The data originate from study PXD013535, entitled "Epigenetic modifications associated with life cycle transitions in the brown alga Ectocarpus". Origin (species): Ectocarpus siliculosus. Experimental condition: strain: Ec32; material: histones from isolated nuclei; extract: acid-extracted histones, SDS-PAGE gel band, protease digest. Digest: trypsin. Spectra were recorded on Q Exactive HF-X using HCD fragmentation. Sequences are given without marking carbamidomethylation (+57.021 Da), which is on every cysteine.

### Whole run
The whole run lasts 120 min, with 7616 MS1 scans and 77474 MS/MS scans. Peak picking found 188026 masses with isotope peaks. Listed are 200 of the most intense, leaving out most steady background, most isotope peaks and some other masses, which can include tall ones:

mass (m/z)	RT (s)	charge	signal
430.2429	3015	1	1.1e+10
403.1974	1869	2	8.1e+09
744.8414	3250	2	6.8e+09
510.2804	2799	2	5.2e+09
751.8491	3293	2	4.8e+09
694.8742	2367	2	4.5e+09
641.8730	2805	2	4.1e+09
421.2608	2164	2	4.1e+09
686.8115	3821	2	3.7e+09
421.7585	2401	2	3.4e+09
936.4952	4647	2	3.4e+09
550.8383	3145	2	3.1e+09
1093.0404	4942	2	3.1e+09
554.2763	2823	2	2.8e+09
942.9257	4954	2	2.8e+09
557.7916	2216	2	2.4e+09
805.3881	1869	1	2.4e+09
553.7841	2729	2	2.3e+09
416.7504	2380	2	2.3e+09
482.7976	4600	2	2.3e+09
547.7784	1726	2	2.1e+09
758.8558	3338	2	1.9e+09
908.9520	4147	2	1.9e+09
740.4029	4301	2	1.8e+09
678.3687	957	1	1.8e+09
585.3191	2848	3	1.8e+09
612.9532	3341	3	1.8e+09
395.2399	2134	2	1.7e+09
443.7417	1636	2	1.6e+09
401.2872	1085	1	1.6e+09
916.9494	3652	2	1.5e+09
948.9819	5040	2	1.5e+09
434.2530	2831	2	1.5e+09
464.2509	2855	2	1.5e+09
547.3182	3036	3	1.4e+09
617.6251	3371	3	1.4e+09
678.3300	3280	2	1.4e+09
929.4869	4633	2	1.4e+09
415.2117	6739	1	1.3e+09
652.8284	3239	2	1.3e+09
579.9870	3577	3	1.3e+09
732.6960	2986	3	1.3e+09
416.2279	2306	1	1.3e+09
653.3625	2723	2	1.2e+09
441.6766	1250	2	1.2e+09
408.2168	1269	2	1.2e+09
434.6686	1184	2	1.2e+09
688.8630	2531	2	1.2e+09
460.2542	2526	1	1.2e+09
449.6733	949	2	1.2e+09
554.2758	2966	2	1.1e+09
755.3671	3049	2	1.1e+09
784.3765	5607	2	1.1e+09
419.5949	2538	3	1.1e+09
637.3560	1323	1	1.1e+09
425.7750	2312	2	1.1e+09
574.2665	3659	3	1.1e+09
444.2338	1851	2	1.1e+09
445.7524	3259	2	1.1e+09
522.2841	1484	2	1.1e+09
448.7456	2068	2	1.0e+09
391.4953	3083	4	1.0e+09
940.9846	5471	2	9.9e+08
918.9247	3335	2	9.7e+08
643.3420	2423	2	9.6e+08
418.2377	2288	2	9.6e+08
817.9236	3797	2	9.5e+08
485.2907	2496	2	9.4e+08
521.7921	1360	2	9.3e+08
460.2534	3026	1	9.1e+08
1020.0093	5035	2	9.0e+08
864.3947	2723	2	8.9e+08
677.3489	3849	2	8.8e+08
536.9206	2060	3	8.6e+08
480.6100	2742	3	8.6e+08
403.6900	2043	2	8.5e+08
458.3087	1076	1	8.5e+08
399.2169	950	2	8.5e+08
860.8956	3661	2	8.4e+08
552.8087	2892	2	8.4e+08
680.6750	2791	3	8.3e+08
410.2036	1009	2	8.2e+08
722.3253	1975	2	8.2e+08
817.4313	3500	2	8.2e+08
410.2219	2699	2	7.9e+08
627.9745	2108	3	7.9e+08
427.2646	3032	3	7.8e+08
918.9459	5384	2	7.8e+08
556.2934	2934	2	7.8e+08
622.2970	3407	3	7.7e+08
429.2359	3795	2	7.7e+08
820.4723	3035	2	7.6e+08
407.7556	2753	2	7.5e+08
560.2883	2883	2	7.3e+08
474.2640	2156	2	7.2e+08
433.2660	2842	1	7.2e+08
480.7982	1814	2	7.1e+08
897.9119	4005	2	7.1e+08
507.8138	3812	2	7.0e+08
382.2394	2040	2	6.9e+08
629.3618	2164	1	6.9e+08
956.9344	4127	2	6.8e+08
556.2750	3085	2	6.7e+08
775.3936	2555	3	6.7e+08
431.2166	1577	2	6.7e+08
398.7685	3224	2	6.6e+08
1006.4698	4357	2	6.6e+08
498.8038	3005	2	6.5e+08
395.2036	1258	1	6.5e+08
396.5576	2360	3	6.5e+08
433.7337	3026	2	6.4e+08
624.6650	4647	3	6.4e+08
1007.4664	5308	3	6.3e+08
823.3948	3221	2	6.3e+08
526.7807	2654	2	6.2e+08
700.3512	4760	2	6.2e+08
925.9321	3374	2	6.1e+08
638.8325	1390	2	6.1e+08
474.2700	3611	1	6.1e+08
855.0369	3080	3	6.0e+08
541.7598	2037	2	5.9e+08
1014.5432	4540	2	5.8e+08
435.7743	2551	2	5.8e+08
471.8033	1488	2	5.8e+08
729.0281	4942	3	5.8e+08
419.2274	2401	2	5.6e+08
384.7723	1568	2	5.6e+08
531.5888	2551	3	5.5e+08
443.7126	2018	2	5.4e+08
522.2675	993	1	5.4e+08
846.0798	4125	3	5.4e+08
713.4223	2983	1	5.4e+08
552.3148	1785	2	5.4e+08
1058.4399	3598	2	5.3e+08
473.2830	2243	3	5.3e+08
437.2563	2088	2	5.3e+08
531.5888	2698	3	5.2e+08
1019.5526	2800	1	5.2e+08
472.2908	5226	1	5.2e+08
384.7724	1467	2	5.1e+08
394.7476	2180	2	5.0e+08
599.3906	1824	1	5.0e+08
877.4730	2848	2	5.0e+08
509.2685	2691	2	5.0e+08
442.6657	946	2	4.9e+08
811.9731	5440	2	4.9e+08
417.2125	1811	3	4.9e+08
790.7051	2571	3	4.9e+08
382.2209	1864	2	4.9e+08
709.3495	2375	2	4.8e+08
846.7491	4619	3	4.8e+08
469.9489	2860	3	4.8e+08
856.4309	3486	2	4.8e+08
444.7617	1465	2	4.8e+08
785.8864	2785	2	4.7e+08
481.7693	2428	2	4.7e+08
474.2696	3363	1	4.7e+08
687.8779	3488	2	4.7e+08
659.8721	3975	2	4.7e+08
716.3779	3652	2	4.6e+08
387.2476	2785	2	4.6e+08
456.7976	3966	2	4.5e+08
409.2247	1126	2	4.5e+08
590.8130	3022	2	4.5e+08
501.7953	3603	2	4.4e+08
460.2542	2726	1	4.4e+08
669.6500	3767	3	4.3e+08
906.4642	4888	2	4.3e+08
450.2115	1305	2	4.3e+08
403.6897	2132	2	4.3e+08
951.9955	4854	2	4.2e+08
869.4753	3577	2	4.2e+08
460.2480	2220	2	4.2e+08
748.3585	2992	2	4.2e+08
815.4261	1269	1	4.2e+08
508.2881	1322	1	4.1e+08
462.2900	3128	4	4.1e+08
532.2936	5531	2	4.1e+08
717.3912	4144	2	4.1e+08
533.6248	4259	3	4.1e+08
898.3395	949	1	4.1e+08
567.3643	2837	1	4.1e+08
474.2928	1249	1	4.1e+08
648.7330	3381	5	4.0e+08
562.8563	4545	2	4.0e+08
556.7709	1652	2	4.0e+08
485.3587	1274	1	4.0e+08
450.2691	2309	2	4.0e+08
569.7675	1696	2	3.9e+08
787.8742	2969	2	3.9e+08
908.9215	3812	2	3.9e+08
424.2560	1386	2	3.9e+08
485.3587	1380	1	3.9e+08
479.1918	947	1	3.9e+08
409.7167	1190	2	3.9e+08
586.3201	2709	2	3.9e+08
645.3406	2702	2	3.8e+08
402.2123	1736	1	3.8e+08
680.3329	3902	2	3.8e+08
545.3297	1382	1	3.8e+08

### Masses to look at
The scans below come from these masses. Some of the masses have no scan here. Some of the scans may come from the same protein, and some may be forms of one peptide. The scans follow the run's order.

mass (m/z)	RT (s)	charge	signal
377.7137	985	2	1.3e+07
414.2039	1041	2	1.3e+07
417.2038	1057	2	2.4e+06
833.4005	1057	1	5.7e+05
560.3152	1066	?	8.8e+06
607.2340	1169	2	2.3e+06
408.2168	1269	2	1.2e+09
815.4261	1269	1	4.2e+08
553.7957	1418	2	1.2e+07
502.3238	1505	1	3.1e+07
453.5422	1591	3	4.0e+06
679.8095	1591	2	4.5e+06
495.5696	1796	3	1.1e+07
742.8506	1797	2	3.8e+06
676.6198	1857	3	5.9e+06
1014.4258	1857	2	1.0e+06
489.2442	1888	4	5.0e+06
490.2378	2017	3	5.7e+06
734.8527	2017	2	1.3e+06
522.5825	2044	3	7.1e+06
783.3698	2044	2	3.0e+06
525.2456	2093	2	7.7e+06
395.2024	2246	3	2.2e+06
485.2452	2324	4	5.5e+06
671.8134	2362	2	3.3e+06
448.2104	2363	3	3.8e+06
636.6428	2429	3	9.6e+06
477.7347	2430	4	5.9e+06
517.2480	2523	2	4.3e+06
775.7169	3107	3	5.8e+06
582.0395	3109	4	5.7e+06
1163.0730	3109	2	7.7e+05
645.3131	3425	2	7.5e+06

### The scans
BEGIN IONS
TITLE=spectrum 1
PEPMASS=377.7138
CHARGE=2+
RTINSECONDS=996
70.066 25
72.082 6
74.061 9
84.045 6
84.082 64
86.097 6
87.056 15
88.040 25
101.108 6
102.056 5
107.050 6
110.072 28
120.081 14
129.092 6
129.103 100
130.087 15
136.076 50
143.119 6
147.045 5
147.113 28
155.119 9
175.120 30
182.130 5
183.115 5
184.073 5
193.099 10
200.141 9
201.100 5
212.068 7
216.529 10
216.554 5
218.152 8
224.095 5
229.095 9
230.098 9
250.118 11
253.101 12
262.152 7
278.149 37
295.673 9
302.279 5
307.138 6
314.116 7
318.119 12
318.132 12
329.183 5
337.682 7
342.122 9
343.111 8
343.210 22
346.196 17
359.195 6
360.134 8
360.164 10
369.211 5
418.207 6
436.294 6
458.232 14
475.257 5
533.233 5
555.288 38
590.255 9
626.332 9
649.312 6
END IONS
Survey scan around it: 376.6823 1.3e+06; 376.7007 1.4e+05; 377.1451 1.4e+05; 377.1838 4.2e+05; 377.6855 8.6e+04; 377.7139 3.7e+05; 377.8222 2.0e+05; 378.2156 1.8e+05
Top candidate: KAPDAPR - probable
From: High mobility group protein (HMG, D8LKV0)
Marked peaks: y1 +R (175.120) | y3 +AP (343.210) | y4 +D (458.232) | y5 +P (555.288) | y5^2 (278.149) | y6 +A (626.332) | b2 +KA (200.141) | b2-18 (182.130) | b2-17 (183.115) | a1 (101.108) | imm. P (70.066) | imm. K-17 (84.082) | imm. D (88.040)

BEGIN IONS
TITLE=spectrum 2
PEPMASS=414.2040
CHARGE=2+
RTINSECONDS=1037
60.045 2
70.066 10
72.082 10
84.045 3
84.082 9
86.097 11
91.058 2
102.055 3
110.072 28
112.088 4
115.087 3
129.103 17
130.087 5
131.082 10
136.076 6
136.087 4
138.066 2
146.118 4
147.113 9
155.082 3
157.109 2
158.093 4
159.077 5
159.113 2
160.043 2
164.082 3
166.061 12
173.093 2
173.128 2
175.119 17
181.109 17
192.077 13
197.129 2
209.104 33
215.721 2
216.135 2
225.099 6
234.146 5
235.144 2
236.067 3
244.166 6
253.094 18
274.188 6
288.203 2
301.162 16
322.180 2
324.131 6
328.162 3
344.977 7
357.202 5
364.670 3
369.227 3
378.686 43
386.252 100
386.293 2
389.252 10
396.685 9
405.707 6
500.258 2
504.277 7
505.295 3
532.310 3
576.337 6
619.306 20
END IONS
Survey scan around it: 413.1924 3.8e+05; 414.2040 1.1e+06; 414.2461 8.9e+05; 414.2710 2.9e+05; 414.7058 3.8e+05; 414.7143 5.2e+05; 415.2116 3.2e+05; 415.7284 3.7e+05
Top candidate: AHDDTLR - secure
From: High mobility group protein (HMG, D8LKV0)
Marked peaks: y1 +R (175.119) | y2 +L (288.203) | y3 +T (389.252) | y4 +D (504.277) | y5 +D (619.306) | y6^2 +H (378.686) | b2 +AH (209.104) | b3 +D (324.131) | y1-18 (157.109) | y1-17 (158.093) | a2 (181.109) | imm. L/I (86.097) | imm. H (110.072) | imm. R-17 (112.088)

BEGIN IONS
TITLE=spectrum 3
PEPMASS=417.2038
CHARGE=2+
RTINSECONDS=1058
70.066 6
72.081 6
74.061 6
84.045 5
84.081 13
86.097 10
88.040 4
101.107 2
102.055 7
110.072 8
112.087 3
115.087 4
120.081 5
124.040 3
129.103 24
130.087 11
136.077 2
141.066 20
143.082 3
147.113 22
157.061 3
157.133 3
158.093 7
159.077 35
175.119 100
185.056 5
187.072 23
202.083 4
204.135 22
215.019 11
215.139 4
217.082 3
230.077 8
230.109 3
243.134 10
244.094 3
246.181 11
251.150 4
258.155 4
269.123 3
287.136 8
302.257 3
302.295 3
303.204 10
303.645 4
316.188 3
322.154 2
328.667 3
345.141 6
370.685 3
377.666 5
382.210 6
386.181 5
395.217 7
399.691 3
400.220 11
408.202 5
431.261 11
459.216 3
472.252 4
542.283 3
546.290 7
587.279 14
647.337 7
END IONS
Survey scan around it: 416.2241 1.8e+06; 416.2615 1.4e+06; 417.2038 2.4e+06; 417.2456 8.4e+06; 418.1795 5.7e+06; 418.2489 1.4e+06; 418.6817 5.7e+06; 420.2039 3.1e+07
Top candidate: GETDGAVGK - probable
From: High mobility group protein (HMG, D8LKV0)
Marked peaks: y1 +K (147.113) | y2 +G (204.135) | y3 +V (303.204) | y5 +GA (431.261) | y6 +D (546.290) | y7 +T (647.337) | b2 +GE (187.072) | y1-18 (129.103) | y1-17 (130.087) | a2 (159.077) | precursor-18^2 (408.202) | int. DGA (244.094) | int. TDGA (345.141) | imm. V (72.081) | imm. T (74.061) | imm. E-18 (84.045) | imm. K-17 (84.081) | imm. D (88.040) | imm. K (101.107) | imm. E (102.055)

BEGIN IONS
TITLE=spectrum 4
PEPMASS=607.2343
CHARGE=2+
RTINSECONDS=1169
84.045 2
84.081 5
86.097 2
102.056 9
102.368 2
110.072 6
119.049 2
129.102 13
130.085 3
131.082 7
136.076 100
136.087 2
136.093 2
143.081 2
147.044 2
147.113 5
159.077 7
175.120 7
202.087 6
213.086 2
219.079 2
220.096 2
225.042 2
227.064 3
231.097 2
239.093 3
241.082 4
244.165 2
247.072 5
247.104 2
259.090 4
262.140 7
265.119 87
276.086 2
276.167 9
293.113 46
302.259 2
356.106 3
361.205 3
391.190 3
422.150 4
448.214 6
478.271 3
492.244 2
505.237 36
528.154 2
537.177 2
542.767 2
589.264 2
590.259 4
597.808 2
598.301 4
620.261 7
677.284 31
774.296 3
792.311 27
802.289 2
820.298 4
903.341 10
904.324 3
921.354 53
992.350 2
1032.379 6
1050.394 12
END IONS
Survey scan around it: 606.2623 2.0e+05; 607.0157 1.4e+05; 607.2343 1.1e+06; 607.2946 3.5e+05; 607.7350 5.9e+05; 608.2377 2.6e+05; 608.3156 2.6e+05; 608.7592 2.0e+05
Top candidate: YEEDGDGGDRT - secure
From: High mobility group protein (HMG, D8LKV0)
Marked peaks: y2 +RT (276.167) | y3 +D (391.190) | y4 +G (448.214) | y5 +G (505.237) | y6 +D (620.261) | y7 +G (677.284) | y8 +D (792.311) | y9 +E (921.354) | y10 +E (1050.394) | b2 +YE (293.113) | b3 +E (422.150) | b4 +D (537.177) | y1-18 (102.056) | y8-18 (774.296) | y9-18 (903.341) | y9-17 (904.324) | y10-18 (1032.379) | a2 (265.119) | int. EE-28 (231.097) | int. EE-18 (241.082) | int. EE (259.090) | imm. E-18 (84.045) | imm. Y (136.076)

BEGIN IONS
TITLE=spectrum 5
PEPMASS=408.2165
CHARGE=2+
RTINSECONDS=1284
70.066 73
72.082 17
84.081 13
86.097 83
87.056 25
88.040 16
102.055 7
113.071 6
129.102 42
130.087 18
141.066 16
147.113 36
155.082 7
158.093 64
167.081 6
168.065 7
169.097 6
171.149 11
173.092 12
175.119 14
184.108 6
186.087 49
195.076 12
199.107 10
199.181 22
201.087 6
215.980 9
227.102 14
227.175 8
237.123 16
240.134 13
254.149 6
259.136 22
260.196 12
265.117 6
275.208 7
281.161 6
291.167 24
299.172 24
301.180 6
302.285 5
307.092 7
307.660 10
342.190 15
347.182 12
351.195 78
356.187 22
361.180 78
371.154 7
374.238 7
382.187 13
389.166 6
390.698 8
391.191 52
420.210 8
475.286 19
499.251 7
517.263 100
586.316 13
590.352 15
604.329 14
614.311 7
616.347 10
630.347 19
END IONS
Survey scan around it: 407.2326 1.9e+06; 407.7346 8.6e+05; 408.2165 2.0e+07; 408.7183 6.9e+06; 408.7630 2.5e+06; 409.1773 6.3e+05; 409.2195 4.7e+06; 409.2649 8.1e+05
Top candidate: NALPEGSK - secure
From: High mobility group protein (HMG, D8LKV0)
Marked peaks: y1 +K (147.113) | y3 +GS (291.167) | y4 +E (420.210) | y5 +P (517.263) | y5^2 (259.136) | y6 +L (630.347) | y7^2 +A (351.195) | b2 +NA (186.087) | b3 +L (299.172) | y1-18 (129.102) | y1-17 (130.087) | y5-18 (499.251) | y7-18^2 (342.190) | b3-18 (281.161) | a1 (87.056) | a2 (158.093) | int. PE-28 (199.107) | int. PE (227.102) | int. PEGS (371.154) | imm. P (70.066) | imm. K-17 (84.081) | imm. L/I (86.097) | imm. E (102.055)

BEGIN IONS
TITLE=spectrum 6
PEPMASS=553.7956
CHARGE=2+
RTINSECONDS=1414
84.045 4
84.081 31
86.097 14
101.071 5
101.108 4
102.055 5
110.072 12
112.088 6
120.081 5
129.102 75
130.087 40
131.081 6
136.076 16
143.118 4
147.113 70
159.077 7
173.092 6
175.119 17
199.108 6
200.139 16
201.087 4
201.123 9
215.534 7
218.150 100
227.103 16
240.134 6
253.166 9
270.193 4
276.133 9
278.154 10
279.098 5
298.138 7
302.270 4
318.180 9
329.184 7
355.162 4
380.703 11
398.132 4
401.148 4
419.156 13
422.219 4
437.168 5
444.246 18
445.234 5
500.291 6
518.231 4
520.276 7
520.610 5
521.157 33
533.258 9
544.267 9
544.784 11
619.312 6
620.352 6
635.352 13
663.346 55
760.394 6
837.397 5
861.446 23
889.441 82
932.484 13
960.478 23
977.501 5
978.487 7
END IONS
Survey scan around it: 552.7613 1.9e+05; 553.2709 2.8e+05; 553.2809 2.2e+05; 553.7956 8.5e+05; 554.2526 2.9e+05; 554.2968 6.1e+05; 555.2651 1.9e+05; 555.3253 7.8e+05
Top candidate: LRETYPEAK - secure
From: High mobility group protein (HMG, D8LKV0)
Marked peaks: y1 +K (147.113) | y2 +A (218.150) | y4 +PE (444.246) | y7 +ETY (837.397) | b2 +LR (270.193) | b5 +ETY (663.346) | b6 +P (760.394) | b6^2 (380.703) | b7 +E (889.441) | b8 +A (960.478) | y1-18 (129.102) | y1-17 (130.087) | y2-18 (200.139) | y2-17 (201.123) | y3-18 (329.184) | b2-17 (253.166) | a5 (635.352) | a7 (861.446) | a8 (932.484) | int. EA-28 (173.092) | int. PE-28 (199.108) | int. EA (201.087) | int. PE (227.103) | int. PEA (298.138) | imm. E-18 (84.045) | imm. K-17 (84.081) | imm. L/I (86.097) | imm. K (101.108) | imm. E (102.055) | imm. R-17 (112.088) | imm. Y (136.076)

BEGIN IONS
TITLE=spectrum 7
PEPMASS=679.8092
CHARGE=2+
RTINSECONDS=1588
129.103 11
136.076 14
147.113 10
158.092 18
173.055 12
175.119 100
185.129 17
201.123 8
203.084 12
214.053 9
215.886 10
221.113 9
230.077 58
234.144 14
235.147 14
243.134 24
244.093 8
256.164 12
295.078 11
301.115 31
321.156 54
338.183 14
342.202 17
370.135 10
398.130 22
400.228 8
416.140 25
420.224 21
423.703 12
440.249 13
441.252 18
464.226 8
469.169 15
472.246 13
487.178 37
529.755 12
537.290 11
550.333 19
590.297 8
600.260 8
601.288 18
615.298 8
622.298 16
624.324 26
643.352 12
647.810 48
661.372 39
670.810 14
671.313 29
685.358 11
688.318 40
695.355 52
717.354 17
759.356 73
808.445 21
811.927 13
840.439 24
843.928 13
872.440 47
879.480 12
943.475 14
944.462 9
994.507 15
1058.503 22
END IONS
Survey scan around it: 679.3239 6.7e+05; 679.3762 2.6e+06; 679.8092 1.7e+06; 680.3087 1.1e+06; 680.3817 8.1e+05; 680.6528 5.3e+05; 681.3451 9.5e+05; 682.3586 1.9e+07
Top candidate: DGGADALASHM[Oxidation]AAR - secure
From: High mobility group protein (HMG, D8LKV0)
Marked peaks: y1 +R (175.119) | y4 +M[Oxidation]AA (464.226) | y5 +H (601.288) | y6 +S (688.318) | y7 +A (759.356) | y8 +L (872.440) | y9 +A (943.475) | y9^2 (472.246) | y10 +D (1058.503) | y10^2 (529.755) | y13^2 +GGA (622.298) | b2 +DG (173.055) | b3 +G (230.077) | b4 +A (301.115) | b5 +D (416.140) | b6 +A (487.178) | b7 +L (600.260) | y1-17 (158.092) | y4-64 (400.228) | y5-64 (537.290) | y6-64 (624.324) | y7-64 (695.355) | y8-64 (808.445) | y9-64 (879.480) | y10-64 (994.507) | y13-64^2 (590.297) | b5-18 (398.130) | b6-18 (469.169) | precursor-64^2 (647.810) | precursor-18^2 (670.810) | int. AL (185.129) | int. GAD (244.093) | int. ALA (256.164)

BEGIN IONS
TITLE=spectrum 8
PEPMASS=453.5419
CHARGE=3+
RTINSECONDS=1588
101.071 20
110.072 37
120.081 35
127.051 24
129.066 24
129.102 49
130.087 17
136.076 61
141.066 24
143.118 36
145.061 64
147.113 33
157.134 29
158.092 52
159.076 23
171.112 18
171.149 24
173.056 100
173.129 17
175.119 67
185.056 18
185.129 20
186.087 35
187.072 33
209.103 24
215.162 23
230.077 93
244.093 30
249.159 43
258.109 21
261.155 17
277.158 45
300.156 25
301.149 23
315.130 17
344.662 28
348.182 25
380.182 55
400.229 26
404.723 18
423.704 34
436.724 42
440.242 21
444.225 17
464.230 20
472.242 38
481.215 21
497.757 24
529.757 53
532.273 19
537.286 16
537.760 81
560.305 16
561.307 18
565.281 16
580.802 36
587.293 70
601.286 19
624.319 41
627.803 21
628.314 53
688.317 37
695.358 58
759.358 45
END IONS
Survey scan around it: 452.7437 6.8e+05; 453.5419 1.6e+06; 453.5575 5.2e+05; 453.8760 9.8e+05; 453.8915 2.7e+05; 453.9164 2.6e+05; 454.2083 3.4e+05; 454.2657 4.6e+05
The same neutral mass as scan 7, in a different charge state and at about the same time. Shared peaks include that scan's b3, y1, y4, y5, y6, y7, y9^2 and y10^2.
Top candidate: DGGADALASHM[Oxidation]AAR - secure
From: High mobility group protein (HMG, D8LKV0)
Marked peaks: y1 +R (175.119) | y4 +M[Oxidation]AA (464.230) | y5 +H (601.286) | y5^2 (301.149) | y6 +S (688.317) | y6^2 (344.662) | y7 +A (759.358) | y7^2 (380.182) | y8^2 +L (436.724) | y9^2 +A (472.242) | y10^2 +D (529.757) | y11^2 +A (565.281) | b2 +DG (173.056) | b3 +G (230.077) | y1-17 (158.092) | y4-64 (400.229) | y5-64 (537.286) | y6-64 (624.319) | y7-64 (695.358) | y7-64^2 (348.182) | y8-64^2 (404.723) | y9-64^2 (440.242) | y10-64^2 (497.757) | a2 (145.061) | int. GGA (186.087) | int. GAD (244.093) | int. ADA (258.109) | int. DAL (300.156) | int. GADA (315.130) | imm. H (110.072)

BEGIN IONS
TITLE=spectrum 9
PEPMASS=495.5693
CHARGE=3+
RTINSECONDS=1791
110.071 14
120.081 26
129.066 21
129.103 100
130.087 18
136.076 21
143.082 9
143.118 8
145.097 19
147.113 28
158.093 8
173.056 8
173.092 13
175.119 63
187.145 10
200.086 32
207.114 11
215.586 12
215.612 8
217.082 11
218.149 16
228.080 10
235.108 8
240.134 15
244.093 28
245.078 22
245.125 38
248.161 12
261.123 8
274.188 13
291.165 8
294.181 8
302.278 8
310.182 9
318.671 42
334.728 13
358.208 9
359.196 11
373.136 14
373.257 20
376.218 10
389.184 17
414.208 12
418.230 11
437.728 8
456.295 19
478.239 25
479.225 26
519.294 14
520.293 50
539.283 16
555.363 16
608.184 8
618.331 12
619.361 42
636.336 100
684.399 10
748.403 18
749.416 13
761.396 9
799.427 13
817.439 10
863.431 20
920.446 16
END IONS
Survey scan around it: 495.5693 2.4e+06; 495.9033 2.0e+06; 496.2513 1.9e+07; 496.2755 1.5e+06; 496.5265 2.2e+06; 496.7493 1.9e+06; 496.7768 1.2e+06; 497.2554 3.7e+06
Top candidate: M[Oxidation]SDEEKLPYQTK - secure
From: High mobility group protein (HMG, D8LKV0)
Marked peaks: y1 +K (147.113) | y2 +T (248.161) | y3 +Q (376.218) | y4 +Y (539.283) | y5 +P (636.336) | y5^2 (318.671) | y6 +L (749.416) | b5 (608.184) | y1-18 (129.103) | y1-17 (130.087) | y3-18 (358.208) | y3-17 (359.196) | y5-18 (618.331) | int. PYQ (389.184) | imm. Y (136.076)
Likely also present: AGDEVM[Oxidation]VVR, 2+, precursor 496.25. Ions: b2 (129.066) | y1 (175.119) | b3 (244.093) | y2 (274.188) | b4 (373.136) | y3 (373.257) | y4 (520.293) | y5 (619.361) | y6 (748.403) | y7 (863.431) | y8 (920.446)

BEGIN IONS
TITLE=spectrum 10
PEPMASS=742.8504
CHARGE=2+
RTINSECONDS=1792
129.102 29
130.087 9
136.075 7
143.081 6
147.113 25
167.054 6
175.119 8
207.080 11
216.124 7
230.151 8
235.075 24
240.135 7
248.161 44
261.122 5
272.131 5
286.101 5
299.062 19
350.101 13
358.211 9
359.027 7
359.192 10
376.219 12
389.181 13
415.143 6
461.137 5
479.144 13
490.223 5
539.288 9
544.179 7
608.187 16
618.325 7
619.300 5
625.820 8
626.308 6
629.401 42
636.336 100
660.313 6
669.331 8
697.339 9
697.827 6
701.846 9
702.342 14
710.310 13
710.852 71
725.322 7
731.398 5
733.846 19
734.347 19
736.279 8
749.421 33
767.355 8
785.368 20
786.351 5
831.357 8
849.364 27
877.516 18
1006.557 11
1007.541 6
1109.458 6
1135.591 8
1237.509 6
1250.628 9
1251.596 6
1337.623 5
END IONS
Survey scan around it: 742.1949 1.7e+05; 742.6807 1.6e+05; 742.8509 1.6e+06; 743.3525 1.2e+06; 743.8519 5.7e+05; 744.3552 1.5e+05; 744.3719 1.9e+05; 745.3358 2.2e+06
The same neutral mass as scan 9, at another charge and at about the same time. Recurring here: scan 9's b5, y1, y2, y3, y4, y5 and y6.
Top candidate: M[Oxidation]SDEEKLPYQTK - secure
From: High mobility group protein (HMG, D8LKV0)
Marked peaks: y1 +K (147.113) | y2 +T (248.161) | y3 +Q (376.219) | y4 +Y (539.288) | y5 +P (636.336) | y6 +L (749.421) | y7 +K (877.516) | y8 +E (1006.557) | y9 +E (1135.591) | y10 +D (1250.628) | y10^2 (625.820) | y11^2 +S (669.331) | b2 +M[Oxidation]S (235.075) | b3 +D (350.101) | b4 +E (479.144) | b5 +E (608.187) | b6 +K (736.279) | b7 +L (849.364) | y1-18 (129.102) | y1-17 (130.087) | y2-18 (230.151) | y3-18 (358.211) | y3-17 (359.192) | y5-18 (618.325) | b4-18 (461.137) | b7-64 (785.368) | b7-18 (831.357) | a2 (207.080) | precursor-64^2 (710.852) | precursor-18^2 (733.846) | int. PY (261.122) | int. PYQ (389.181) | imm. Y (136.075) | precursor-18^2 M+1 (734.347)

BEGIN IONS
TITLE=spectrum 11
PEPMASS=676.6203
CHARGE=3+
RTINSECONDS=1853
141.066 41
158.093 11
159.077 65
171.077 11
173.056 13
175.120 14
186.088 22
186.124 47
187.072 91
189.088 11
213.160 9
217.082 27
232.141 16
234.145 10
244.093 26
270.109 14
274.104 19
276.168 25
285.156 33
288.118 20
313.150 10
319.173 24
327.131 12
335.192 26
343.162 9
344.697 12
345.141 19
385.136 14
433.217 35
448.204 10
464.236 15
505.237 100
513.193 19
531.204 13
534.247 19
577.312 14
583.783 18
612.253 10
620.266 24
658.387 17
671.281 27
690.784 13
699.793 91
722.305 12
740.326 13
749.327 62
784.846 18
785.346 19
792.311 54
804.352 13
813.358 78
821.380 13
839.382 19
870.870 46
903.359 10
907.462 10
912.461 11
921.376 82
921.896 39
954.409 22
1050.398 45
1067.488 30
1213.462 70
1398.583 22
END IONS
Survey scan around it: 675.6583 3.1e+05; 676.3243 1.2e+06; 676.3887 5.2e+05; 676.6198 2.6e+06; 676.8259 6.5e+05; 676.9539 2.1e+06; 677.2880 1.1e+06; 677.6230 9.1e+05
Compared with scan 4, this peptide measures about 814.39 Da heavier. The peaks in common include that scan's y2, y5, y6, y8 and y10.
Top candidate: GETDGAVGKYEEDGDGGDRT - secure
From: High mobility group protein (HMG, D8LKV0)
Marked peaks: y2 +RT (276.168) | y5 +GGD (505.237) | y6 +D (620.266) | y8 +DG (792.311) | y10 +EE (1050.398) | y11 +Y (1213.462) | y12^2 +K (671.281) | y13 +G (1398.583) | y13^2 (699.793) | y14^2 +V (749.327) | y15^2 +A (784.846) | y16^2 +G (813.358) | y17^2 +D (870.870) | b2 +GE (187.072) | b3 +T (288.118) | b6 +DGA (531.204) | y13-18^2 (690.784) | y14-18^2 (740.326) | y16-18^2 (804.352) | b3-18 (270.109) | b4-18 (385.136) | b6-18 (513.193) | a2 (159.077) | int. DG (173.056) | int. GK (186.124) | int. TD-28 (189.088) | int. TD (217.082) | int. DGA (244.093) | int. TDG (274.104) | int. GAVG (285.156) | int. DGAV (343.162) | int. TDGA (345.141) | y15^2 M+1 (785.346)

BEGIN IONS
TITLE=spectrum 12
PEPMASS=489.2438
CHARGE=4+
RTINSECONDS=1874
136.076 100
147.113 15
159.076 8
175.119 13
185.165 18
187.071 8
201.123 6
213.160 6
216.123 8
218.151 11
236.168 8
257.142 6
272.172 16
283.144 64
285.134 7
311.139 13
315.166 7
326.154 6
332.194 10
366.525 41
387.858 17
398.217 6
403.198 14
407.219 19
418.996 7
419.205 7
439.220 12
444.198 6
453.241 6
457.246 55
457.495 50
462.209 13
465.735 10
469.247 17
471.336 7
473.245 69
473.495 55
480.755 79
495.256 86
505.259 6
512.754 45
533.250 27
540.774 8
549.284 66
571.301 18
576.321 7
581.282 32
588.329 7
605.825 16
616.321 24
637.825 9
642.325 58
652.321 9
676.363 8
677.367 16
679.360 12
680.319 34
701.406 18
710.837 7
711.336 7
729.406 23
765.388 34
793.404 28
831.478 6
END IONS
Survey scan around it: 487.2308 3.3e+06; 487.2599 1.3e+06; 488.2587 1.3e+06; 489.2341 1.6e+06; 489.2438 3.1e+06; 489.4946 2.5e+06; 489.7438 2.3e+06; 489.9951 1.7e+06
Top candidate: RAM[Oxidation]SAFLHFSQSM[Oxidation]RPR - secure
From: High mobility group protein (HMG, D8LKV0)
Marked peaks: y1 +R (175.119) | y2 +P (272.172) | y7^2 (439.220) | y8^2 +F (512.754) | y9^2 +H (581.282) | y9^3 (387.858) | y10^2 +L (637.825) | b4 (462.209) | b5 +A (533.250) | b6 +F (680.319) | b7 +L (793.404) | b8^2 +H (465.735) | y7-64^2 (407.219) | y8-64^2 (480.755) | y9-64^2 (549.284) | y10-64^2 (605.825) | b4-64 (398.217) | b4-18 (444.198) | b6-64 (616.321) | b7-64 (729.406) | a5 (505.259) | a6 (652.321) | precursor-64^4 (473.245) | precursor-64^4 M+1 (473.495)

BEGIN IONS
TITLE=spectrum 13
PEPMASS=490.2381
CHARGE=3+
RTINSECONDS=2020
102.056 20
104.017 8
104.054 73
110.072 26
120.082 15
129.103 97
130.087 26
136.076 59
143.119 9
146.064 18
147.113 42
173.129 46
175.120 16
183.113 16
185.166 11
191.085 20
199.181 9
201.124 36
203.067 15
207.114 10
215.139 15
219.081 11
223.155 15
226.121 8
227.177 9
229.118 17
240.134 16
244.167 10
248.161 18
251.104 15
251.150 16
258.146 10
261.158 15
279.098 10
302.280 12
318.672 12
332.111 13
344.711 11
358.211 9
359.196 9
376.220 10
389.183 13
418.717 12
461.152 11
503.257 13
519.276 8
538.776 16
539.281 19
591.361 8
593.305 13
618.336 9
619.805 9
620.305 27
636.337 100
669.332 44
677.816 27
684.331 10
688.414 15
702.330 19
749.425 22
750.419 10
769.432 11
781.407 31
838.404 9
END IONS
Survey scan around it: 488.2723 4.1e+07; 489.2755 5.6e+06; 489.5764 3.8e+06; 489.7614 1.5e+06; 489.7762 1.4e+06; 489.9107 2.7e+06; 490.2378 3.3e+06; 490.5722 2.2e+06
Compared with scan 9, the neutral mass is about 15.99 Da lighter. Shared peaks include that scan's y1, y2, y3, y4, y5, y5^2 and y6.
Top candidate: MSDEEKLPYQTK - secure
From: High mobility group protein (HMG, D8LKV0)
Marked peaks: y1 +K (147.113) | y2 +T (248.161) | y3 +Q (376.220) | y4 +Y (539.281) | y5 +P (636.337) | y5^2 (318.672) | y6 +L (749.425) | y11^2 (669.332) | b2 +MS (219.081) | y1-18 (129.103) | y1-17 (130.087) | y3-18 (358.211) | y3-17 (359.196) | a2 (191.085) | int. SDE (332.111) | int. PYQ (389.183) | int. SDEE (461.152) | imm. E (102.056) | imm. M (104.054) | imm. Y (136.076)

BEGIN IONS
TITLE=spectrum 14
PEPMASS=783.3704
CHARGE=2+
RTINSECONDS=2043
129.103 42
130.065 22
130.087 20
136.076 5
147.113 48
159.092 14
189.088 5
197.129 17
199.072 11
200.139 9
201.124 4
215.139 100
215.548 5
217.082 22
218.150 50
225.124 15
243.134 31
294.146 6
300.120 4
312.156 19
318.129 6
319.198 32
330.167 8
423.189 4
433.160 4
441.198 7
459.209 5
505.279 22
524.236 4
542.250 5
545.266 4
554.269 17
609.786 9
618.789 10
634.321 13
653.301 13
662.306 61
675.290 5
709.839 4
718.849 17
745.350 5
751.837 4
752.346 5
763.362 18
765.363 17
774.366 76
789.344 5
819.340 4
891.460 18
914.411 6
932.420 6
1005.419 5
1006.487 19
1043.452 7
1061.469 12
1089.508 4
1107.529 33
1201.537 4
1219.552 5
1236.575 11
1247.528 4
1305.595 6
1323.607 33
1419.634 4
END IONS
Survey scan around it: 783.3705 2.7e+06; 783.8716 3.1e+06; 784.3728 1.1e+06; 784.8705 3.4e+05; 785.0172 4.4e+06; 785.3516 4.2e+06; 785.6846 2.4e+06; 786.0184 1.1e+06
Top candidate: ELSETDKEEWTAK - secure
From: High mobility group protein (HMG, D8LKV0)
Marked peaks: y1 +K (147.113) | y2 +A (218.150) | y3 +T (319.198) | y4 +W (505.279) | y5 +E (634.321) | y6 +E (763.362) | y7 +K (891.460) | y8 +D (1006.487) | y9 +T (1107.529) | y9^2 (554.269) | y10 +E (1236.575) | y10^2 (618.789) | y11 +S (1323.607) | y11^2 (662.306) | y12^2 +L (718.849) | b2 +EL (243.134) | b3 +S (330.167) | b4 +E (459.209) | b6 +TD (675.290) | b8 +KE (932.420) | b9 +E (1061.469) | b12 +WTA (1419.634) | y1-18 (129.103) | y1-17 (130.087) | y2-18 (200.139) | y2-17 (201.124) | y6-18 (745.350) | y9-18^2 (545.266) | y10-17 (1219.552) | y10-18^2 (609.786) | y11-18 (1305.595) | y11-18^2 (653.301) | y12-18^2 (709.839) | b2-18 (225.124) | b3-18 (312.156) | b4-18 (441.198) | b5-18 (542.250) | b8-18 (914.411) | b9-18 (1043.452) | a2 (215.139) | precursor-18^2 (774.366) | int. SE-28 (189.088) | int. SE-18 (199.072) | int. SE (217.082) | int. SET-18 (300.120) | int. SET (318.129) | int. SETD (433.160) | imm. W (159.092)

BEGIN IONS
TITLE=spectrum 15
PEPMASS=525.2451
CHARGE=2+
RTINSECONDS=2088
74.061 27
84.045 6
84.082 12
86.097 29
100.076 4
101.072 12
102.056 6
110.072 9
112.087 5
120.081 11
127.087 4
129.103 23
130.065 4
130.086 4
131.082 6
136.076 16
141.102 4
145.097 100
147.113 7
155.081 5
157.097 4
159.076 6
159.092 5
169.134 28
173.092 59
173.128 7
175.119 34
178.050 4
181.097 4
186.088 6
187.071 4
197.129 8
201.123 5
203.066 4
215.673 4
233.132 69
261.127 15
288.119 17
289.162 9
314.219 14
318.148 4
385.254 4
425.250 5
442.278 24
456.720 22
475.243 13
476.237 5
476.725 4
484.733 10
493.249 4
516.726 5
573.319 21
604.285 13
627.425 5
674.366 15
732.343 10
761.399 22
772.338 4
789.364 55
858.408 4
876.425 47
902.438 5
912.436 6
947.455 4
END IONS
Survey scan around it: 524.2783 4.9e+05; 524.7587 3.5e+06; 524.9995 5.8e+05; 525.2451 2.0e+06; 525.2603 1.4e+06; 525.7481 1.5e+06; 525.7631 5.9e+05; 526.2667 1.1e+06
Top candidate: M[Oxidation]LGQEWNR - secure
From: High mobility group protein (HMG, D8LKV0)
Marked peaks: y1 +R (175.119) | y2 +N (289.162) | y3 +W (475.243) | y4 +E (604.285) | y5 +Q (732.343) | y6 +G (789.364) | y7 +L (902.438) | b2 +M[Oxidation]L (261.127) | b3 +G (318.148) | y6-17 (772.338) | b2-64 (197.129) | a2 (233.132) | precursor-64^2 (493.249) | precursor-17^2 (516.726) | imm. E-18 (84.045) | imm. L/I (86.097) | imm. Q (101.072) | imm. E (102.056) | imm. R-17 (112.087) | imm. W (159.092)

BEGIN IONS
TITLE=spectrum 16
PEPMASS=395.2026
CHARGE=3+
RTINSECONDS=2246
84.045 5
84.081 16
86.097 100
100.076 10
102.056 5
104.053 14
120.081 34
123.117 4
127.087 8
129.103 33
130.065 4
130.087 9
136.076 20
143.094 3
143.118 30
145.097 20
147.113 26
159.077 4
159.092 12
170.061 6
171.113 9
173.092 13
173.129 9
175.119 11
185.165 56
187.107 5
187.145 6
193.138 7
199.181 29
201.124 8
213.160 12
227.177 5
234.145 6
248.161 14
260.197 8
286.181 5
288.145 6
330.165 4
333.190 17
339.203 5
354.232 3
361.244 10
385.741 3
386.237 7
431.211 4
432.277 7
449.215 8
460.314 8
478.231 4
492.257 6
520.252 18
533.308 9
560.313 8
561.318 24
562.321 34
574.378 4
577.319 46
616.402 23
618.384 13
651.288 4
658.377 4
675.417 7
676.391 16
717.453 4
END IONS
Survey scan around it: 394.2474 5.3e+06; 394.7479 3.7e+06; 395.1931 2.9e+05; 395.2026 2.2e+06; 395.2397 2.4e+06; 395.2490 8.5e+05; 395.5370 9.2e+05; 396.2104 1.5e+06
Top candidate: YREAMTVWK - secure
From: High mobility group protein (HMG, D8LKV0)
Marked peaks: y1 +K (147.113) | y2 +W (333.190) | y4 +TV (533.308) | b3 +YRE (449.215) | b4 +A (520.252) | b5 +M (651.288) | y1-18 (129.103) | y1-17 (130.087) | a4 (492.257) | imm. E-18 (84.045) | imm. K-17 (84.081) | imm. E (102.056) | imm. M (104.053) | imm. Y (136.076) | imm. W (159.092)

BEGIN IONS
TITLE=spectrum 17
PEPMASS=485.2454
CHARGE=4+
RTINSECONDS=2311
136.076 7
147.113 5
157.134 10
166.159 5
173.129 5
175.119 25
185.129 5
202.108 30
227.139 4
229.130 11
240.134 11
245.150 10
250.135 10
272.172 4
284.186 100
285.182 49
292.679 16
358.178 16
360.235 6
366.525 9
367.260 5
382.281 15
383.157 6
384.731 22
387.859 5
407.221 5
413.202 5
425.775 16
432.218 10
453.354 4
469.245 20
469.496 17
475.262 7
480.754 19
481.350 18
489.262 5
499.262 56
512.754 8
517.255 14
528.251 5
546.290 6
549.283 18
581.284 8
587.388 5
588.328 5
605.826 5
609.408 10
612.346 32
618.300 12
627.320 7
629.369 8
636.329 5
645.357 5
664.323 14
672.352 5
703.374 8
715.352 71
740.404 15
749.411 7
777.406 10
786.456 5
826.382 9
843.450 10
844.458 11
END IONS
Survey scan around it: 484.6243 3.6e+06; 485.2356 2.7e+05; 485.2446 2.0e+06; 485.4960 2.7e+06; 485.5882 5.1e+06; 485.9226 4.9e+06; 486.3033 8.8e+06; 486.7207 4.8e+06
Against scan 12, the neutral mass is about 15.99 Da lighter. Recurring here: scan 12's y1, y2, y8^2, y9^2 and y9^3. Moved by the same mass: that scan's b5 to 517.255, b6 to 664.323, b7 to 777.406.
Top candidate: RAMSAFLHFSQSM[Oxidation]RPR - probable
From: High mobility group protein (HMG, D8LKV0)
Marked peaks: y1 +R (175.119) | y2 +P (272.172) | y8^2 (512.754) | y9^2 +H (581.284) | y9^3 (387.859) | b5 (517.255) | b6 +F (664.323) | b7 +L (777.406) | y8-64^2 (480.754) | y9-64^2 (549.283) | a5 (489.262) | a6 (636.329) | a7 (749.411) | precursor-64^4 (469.245) | precursor-64^4 M+1 (469.496)
Likely also present: IRNDIQPWQER, 3+, precursor 485.59. Ions: y3 (432.218) | b4 (499.262) | b5 (612.346) | y4 (618.300) | y5 (715.352) | b6 (740.404)

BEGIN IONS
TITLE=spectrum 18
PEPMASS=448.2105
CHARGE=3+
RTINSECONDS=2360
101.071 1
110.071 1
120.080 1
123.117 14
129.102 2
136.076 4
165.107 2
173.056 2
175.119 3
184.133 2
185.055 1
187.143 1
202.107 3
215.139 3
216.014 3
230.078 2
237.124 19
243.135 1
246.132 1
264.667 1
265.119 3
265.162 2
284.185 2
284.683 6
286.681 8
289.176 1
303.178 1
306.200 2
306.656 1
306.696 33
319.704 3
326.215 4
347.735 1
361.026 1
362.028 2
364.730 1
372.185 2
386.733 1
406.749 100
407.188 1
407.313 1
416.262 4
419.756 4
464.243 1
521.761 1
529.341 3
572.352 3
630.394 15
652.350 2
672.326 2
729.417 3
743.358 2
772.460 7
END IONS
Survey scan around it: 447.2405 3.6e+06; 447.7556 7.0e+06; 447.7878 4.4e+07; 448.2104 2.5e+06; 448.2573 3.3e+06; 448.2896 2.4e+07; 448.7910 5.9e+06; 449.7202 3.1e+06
Relative to scan 7, the neutral mass is about 15.99 Da lighter. Shared peaks include that scan's b2, b3 and y1. Moved by the same mass, divided by the ion's charge: scan 7's y6 to 672.326, y7 to 743.358, y9^2 to 464.243, y10^2 to 521.761.
Top candidate: DGGADALASHMAAR - probable
From: High mobility group protein (HMG, D8LKV0)
Marked peaks: y1 +R (175.119) | y6 (672.326) | y7 +A (743.358) | y7^2 (372.185) | y9^2 +AL (464.243) | y10^2 +D (521.761) | b2 +DG (173.056) | b3 +G (230.078) | imm. H (110.071)

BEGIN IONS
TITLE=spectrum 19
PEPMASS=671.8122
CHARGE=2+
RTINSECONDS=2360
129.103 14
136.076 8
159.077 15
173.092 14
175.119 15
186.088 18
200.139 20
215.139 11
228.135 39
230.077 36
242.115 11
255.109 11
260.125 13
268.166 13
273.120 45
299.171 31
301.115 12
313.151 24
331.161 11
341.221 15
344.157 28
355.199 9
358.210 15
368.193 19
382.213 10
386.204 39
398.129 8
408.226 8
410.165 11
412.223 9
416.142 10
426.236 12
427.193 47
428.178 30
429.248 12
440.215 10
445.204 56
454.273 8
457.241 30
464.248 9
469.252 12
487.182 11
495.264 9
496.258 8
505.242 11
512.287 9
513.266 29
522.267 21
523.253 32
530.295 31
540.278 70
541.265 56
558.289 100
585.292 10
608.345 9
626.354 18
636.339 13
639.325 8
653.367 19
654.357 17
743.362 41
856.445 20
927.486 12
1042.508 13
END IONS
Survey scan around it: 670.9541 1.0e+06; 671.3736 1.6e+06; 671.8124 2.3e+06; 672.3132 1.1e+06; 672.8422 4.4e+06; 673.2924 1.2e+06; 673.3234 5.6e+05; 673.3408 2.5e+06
The same neutral mass as scan 18, at another charge and at about the same time. Recurring here: scan 18's b3, y1, y7 and y9^2.
Top candidate: DGGADALASHMAAR - probable
From: High mobility group protein (HMG, D8LKV0)
Marked peaks: y1 +R (175.119) | y5 (585.292) | y7 +AS (743.362) | y8 +L (856.445) | y9 +A (927.486) | y9^2 (464.248) | y10 +D (1042.508) | b3 +DGG (230.077) | b4 +A (301.115) | b5 +D (416.142) | b6 +A (487.182) | b5-18 (398.129) | a4 (273.120)

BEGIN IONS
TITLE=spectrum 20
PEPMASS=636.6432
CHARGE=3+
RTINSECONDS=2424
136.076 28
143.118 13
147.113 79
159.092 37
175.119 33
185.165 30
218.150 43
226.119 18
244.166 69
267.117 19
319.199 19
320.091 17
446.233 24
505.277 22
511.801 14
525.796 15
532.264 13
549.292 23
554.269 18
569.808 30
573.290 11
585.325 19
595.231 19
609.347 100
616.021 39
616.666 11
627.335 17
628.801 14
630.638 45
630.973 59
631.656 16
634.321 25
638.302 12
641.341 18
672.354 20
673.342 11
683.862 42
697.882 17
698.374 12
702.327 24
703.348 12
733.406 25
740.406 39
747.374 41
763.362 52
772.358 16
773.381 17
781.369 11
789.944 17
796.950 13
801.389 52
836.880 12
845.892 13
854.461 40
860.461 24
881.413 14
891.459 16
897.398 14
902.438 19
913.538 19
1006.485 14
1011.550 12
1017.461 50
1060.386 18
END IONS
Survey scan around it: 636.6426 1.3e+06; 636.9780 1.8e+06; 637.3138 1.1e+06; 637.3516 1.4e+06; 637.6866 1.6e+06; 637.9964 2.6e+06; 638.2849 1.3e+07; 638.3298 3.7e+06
Compared with scan 14, this peptide measures about 342.18 Da heavier. The peaks in common include that scan's y2, y3, y4, y5, y6, y7, y8 and y9^2. Shifted by that mass: scan 14's b3 to 672.354 (b5 here), b4 to 801.389 (b6 here), b6 to 1017.461 (b8 here).
Top candidate: WRELSETDKEEWTAK - secure
From: High mobility group protein (HMG, D8LKV0)
Marked peaks: y1 +K (147.113) | y2 +A (218.150) | y3 +T (319.199) | y4 +W (505.277) | y5 +E (634.321) | y6 +E (763.362) | y7 +K (891.459) | y7^2 (446.233) | y8 +D (1006.485) | y9^2 +T (554.269) | b5 (672.354) | b6 +E (801.389) | b7 +T (902.438) | b8 +D (1017.461) | b9^2 +K (573.290) | b11^2 +EE (702.327) | b13^2 +WT (845.892) | b14^2 +A (881.413) | b10-18^2 (628.801) | b13-18^2 (836.880) | precursor-18^3 (630.638) | precursor-17^3 (630.973) | imm. W (159.092)

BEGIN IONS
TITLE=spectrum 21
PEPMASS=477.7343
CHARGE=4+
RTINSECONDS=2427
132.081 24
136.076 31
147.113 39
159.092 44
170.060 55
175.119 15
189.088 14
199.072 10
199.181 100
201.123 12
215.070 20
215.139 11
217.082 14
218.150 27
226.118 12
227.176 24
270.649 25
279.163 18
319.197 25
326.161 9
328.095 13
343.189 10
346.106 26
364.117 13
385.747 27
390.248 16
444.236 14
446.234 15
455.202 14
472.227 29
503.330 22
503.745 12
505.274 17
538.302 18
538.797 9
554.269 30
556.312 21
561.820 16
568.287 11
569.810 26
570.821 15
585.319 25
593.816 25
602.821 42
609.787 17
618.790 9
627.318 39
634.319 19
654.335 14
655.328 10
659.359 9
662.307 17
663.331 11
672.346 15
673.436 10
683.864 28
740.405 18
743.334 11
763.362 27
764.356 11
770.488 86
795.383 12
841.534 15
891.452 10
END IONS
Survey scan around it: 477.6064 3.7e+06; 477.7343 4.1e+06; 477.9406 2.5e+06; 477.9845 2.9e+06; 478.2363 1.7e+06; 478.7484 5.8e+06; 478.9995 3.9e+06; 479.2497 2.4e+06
Same neutral mass as scan 20, in a different charge state and at about the same time. Recurring here: that scan's y2, y3, y4, y5, y6, y7, y7^2 and y9^2.
Top candidate: WRELSETDKEEWTAK - secure
From: High mobility group protein (HMG, D8LKV0)
Marked peaks: y1 +K (147.113) | y2 +A (218.150) | y3 +T (319.197) | y4 +W (505.274) | y5 +E (634.319) | y6 +E (763.362) | y7 +K (891.452) | y7^2 (446.234) | y8^2 +D (503.745) | y9^2 +T (554.269) | y10^2 +E (618.790) | y11^2 +S (662.307) | b2 +WR (343.189) | b3 +E (472.227) | b4 +L (585.319) | b5 +S (672.346) | y2-17 (201.123) | y10-18^2 (609.787) | b2-17 (326.161) | b3-17 (455.202) | b4-17 (568.287) | b5-18 (654.335) | a3 (444.236) | imm. W (159.092)
Likely also present: LIESM[Oxidation]APGIISRK, 3+, precursor 477.61. Ions: b2 (227.176) | y3 (390.248) | y4 (503.330) | y6 (673.436) | y7 (770.488)

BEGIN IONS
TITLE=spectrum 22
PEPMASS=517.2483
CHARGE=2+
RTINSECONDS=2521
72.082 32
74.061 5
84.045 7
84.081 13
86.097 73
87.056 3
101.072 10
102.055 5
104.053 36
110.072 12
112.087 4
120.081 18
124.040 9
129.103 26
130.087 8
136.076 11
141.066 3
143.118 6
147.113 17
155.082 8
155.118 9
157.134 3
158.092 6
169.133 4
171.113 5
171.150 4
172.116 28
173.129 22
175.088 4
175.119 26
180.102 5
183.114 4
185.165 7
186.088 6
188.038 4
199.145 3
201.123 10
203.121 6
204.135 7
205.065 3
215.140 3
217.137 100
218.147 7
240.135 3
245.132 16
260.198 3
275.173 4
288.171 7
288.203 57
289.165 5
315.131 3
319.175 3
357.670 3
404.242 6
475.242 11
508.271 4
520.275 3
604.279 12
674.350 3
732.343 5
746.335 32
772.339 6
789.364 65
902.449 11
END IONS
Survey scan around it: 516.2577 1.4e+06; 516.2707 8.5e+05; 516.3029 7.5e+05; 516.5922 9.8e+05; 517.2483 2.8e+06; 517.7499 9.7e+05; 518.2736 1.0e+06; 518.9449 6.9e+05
Against scan 15, the neutral mass is about 15.99 Da lighter. Shared peaks include scan 15's y1, y2, y3, y4, y5, y6 and y7. Shifted by that mass: that scan's b2 to 245.132.
Top candidate: MLGQEWNR - secure
From: High mobility group protein (HMG, D8LKV0)
Marked peaks: y1 +R (175.119) | y2 +N (289.165) | y3 +W (475.242) | y4 +E (604.279) | y5 +Q (732.343) | y6 +G (789.364) | y7 +L (902.449) | b2 +ML (245.132) | y1-17 (158.092) | y5-18^2 (357.670) | y6-17 (772.339) | a2 (217.137) | int. LG-28 (143.118) | int. LG (171.113) | int. GQ (186.088) | int. GQE (315.131) | imm. E-18 (84.045) | imm. L/I (86.097) | imm. N (87.056) | imm. Q (101.072) | imm. E (102.055) | imm. M (104.053) | imm. R-17 (112.087)

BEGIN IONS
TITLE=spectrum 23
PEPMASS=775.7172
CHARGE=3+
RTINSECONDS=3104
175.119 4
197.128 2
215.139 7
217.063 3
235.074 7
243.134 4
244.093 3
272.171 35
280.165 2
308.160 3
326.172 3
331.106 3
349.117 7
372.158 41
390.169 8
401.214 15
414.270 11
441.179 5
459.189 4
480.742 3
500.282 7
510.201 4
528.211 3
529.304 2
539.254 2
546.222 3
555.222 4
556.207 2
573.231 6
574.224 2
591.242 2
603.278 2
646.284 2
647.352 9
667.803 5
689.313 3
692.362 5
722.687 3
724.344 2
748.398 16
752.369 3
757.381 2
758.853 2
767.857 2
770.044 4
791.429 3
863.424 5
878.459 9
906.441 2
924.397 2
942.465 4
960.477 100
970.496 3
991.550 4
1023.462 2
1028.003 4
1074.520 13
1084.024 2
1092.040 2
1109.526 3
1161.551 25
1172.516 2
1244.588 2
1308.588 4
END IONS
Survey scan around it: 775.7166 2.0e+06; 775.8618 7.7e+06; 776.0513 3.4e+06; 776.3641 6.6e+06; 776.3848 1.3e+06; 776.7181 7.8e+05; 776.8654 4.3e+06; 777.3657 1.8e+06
Top candidate: AAQDKDRYEQELSVYDGPLK - probable
From: High mobility group protein (HMG, D8LKV0)
Marked peaks: y4 (414.270) | y5 +D (529.304) | y6 +Y (692.362) | y7 +V (791.429) | y8 +S (878.459) | y9 +L (991.550) | y15^2 (906.441) | y16^2 +K (970.496) | y17^2 +D (1028.003) | y18^2 +Q (1092.040) | b9^2 (539.254) | b10^2 +Q (603.278) | b11^2 +E (667.803) | b12^2 +L (724.344) | b13^2 +S (767.857) | b13-18^2 (758.853) | precursor-17^3 (770.044)
Likely also present: ELM[Oxidation]SNPDTFVEPR, 2+, precursor 775.86. Ions: y1 (175.119) | b2 (243.134) | y2 (272.171) | b3 (390.169) | y3 (401.214) | y4 (500.282) | b5 (591.242) | y5 (647.352) | y6 (748.398) | y7 (863.424) | y8 (960.477) | y9 (1074.520) | y10 (1161.551) | y11 (1308.588)

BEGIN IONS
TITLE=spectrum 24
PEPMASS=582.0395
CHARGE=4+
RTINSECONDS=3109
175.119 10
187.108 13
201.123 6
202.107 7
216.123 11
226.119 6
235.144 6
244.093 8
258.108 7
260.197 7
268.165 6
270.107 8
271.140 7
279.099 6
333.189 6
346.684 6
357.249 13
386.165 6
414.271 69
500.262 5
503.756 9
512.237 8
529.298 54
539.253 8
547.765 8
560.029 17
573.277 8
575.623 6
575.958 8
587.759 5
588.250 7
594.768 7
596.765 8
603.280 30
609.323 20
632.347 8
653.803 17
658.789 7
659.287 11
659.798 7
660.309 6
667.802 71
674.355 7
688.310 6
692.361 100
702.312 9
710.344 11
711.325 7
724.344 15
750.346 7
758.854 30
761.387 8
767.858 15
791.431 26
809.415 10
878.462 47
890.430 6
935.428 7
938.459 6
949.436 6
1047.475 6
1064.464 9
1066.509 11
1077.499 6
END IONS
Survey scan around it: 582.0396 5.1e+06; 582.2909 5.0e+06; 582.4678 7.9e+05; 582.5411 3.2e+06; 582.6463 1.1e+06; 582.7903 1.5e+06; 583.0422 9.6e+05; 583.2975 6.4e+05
Same neutral mass as scan 23, at another charge and at about the same time. Shared peaks include scan 23's b11^2, b12^2, b13^2, y4, y5, y6, y7 and y8.
Top candidate: AAQDKDRYEQELSVYDGPLK - secure
From: High mobility group protein (HMG, D8LKV0)
Marked peaks: y2 +LK (260.197) | y3 +P (357.249) | y4 +G (414.271) | y5 +D (529.298) | y6 +Y (692.361) | y6^2 (346.684) | y7 +V (791.431) | y8 +S (878.462) | b3 +AAQ (271.140) | b4 +D (386.165) | b9 (1077.499) | b9^2 (539.253) | b10^2 +Q (603.280) | b11^2 +E (667.802) | b12^2 +L (724.344) | b13^2 +S (767.858) | b13^3 (512.237) | y6-18 (674.355) | b10-17^2 (594.768) | b11-17^2 (659.287) | b13-18^2 (758.854) | int. SV (187.108) | int. LS (201.123) | int. QD (244.093) | int. EQ (258.108) | int. GPL (268.165) | int. DGP (270.107) | int. YD (279.099)

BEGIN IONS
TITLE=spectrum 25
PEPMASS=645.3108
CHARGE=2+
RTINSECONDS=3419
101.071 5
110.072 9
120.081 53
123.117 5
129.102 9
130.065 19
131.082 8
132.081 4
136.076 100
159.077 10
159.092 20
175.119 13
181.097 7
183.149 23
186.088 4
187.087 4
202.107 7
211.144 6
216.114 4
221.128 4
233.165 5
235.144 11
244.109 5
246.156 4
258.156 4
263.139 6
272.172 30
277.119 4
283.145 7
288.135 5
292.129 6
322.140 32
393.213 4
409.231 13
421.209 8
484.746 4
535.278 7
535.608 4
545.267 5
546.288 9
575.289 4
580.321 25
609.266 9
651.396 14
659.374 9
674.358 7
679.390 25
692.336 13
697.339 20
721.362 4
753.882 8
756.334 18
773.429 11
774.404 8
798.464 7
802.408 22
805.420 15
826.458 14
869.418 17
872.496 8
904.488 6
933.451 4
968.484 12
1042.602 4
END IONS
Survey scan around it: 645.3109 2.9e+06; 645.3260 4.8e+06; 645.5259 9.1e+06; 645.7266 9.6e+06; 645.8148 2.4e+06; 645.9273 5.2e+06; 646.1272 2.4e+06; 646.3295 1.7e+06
Top candidate: SAYVLFSM[Oxidation]EAR - secure
From: High mobility group protein (HMG, D8LKV0)
Marked peaks: y1 +R (175.119) | y2 +A (246.156) | y5 +SM[Oxidation]E (609.266) | y6 +F (756.334) | y7 +L (869.418) | y8 +V (968.484) | y8^2 (484.746) | b2 +SA (159.077) | b3 +Y (322.140) | b4 +V (421.209) | y5-64 (545.267) | y6-64 (692.336) | y7-64 (805.420) | y8-64 (904.488) | a2 (131.082) | a4 (393.213) | imm. F (120.081) | imm. Y (136.076)
Likely also present: FTGLVVVANTNR, 2+, precursor 645.86. Ions: y5 (575.289) | y6 (674.358) | y7 (773.429) | y8 (872.496) | y10 (1042.602)

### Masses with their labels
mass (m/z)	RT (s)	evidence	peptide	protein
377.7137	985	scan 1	KAPDAPR	HMG
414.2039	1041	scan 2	AHDDTLR	HMG
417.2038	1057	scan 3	GETDGAVGK	HMG
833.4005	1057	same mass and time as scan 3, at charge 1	GETDGAVGK	HMG
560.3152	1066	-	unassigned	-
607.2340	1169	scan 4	YEEDGDGGDRT	HMG
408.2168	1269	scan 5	NALPEGSK	HMG
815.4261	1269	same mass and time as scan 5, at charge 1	NALPEGSK	HMG
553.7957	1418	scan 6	LRETYPEAK	HMG
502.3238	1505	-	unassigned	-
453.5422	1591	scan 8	DGGADALASHM[Oxidation]AAR	HMG
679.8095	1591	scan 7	DGGADALASHM[Oxidation]AAR	HMG
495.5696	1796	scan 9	M[Oxidation]SDEEKLPYQTK	HMG
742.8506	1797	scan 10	M[Oxidation]SDEEKLPYQTK	HMG
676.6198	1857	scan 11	GETDGAVGKYEEDGDGGDRT	HMG
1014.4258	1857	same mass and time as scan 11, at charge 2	GETDGAVGKYEEDGDGGDRT	HMG
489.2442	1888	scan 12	RAM[Oxidation]SAFLHFSQSM[Oxidation]RPR	HMG
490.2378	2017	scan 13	MSDEEKLPYQTK	HMG
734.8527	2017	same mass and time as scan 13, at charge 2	MSDEEKLPYQTK	HMG
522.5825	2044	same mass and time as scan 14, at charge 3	ELSETDKEEWTAK	HMG
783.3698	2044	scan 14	ELSETDKEEWTAK	HMG
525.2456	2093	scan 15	M[Oxidation]LGQEWNR	HMG
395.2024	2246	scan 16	YREAMTVWK	HMG
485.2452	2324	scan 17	RAMSAFLHFSQSM[Oxidation]RPR	HMG
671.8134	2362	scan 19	DGGADALASHMAAR	HMG
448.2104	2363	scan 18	DGGADALASHMAAR	HMG
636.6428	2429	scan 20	WRELSETDKEEWTAK	HMG
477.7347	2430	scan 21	WRELSETDKEEWTAK	HMG
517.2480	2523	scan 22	MLGQEWNR	HMG
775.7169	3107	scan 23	AAQDKDRYEQELSVYDGPLK	HMG
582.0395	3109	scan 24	AAQDKDRYEQELSVYDGPLK	HMG
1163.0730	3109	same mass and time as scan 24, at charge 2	AAQDKDRYEQELSVYDGPLK	HMG
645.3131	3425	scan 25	SAYVLFSM[Oxidation]EAR	HMG

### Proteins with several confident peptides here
- Scans 1, 2, 3, 4, 5, 6, 7, 8, 9, 10, 11, 12, 13, 14, 15, 16, 17, 18, 19, 20, 21, 22, 23, 24 and 25: 16 peptides of High mobility group protein (HMG, D8LKV0). These scans cover residues 49-55, 59-69, 74-81, 93-127, 142-166 and 173-242 of its 242 residues.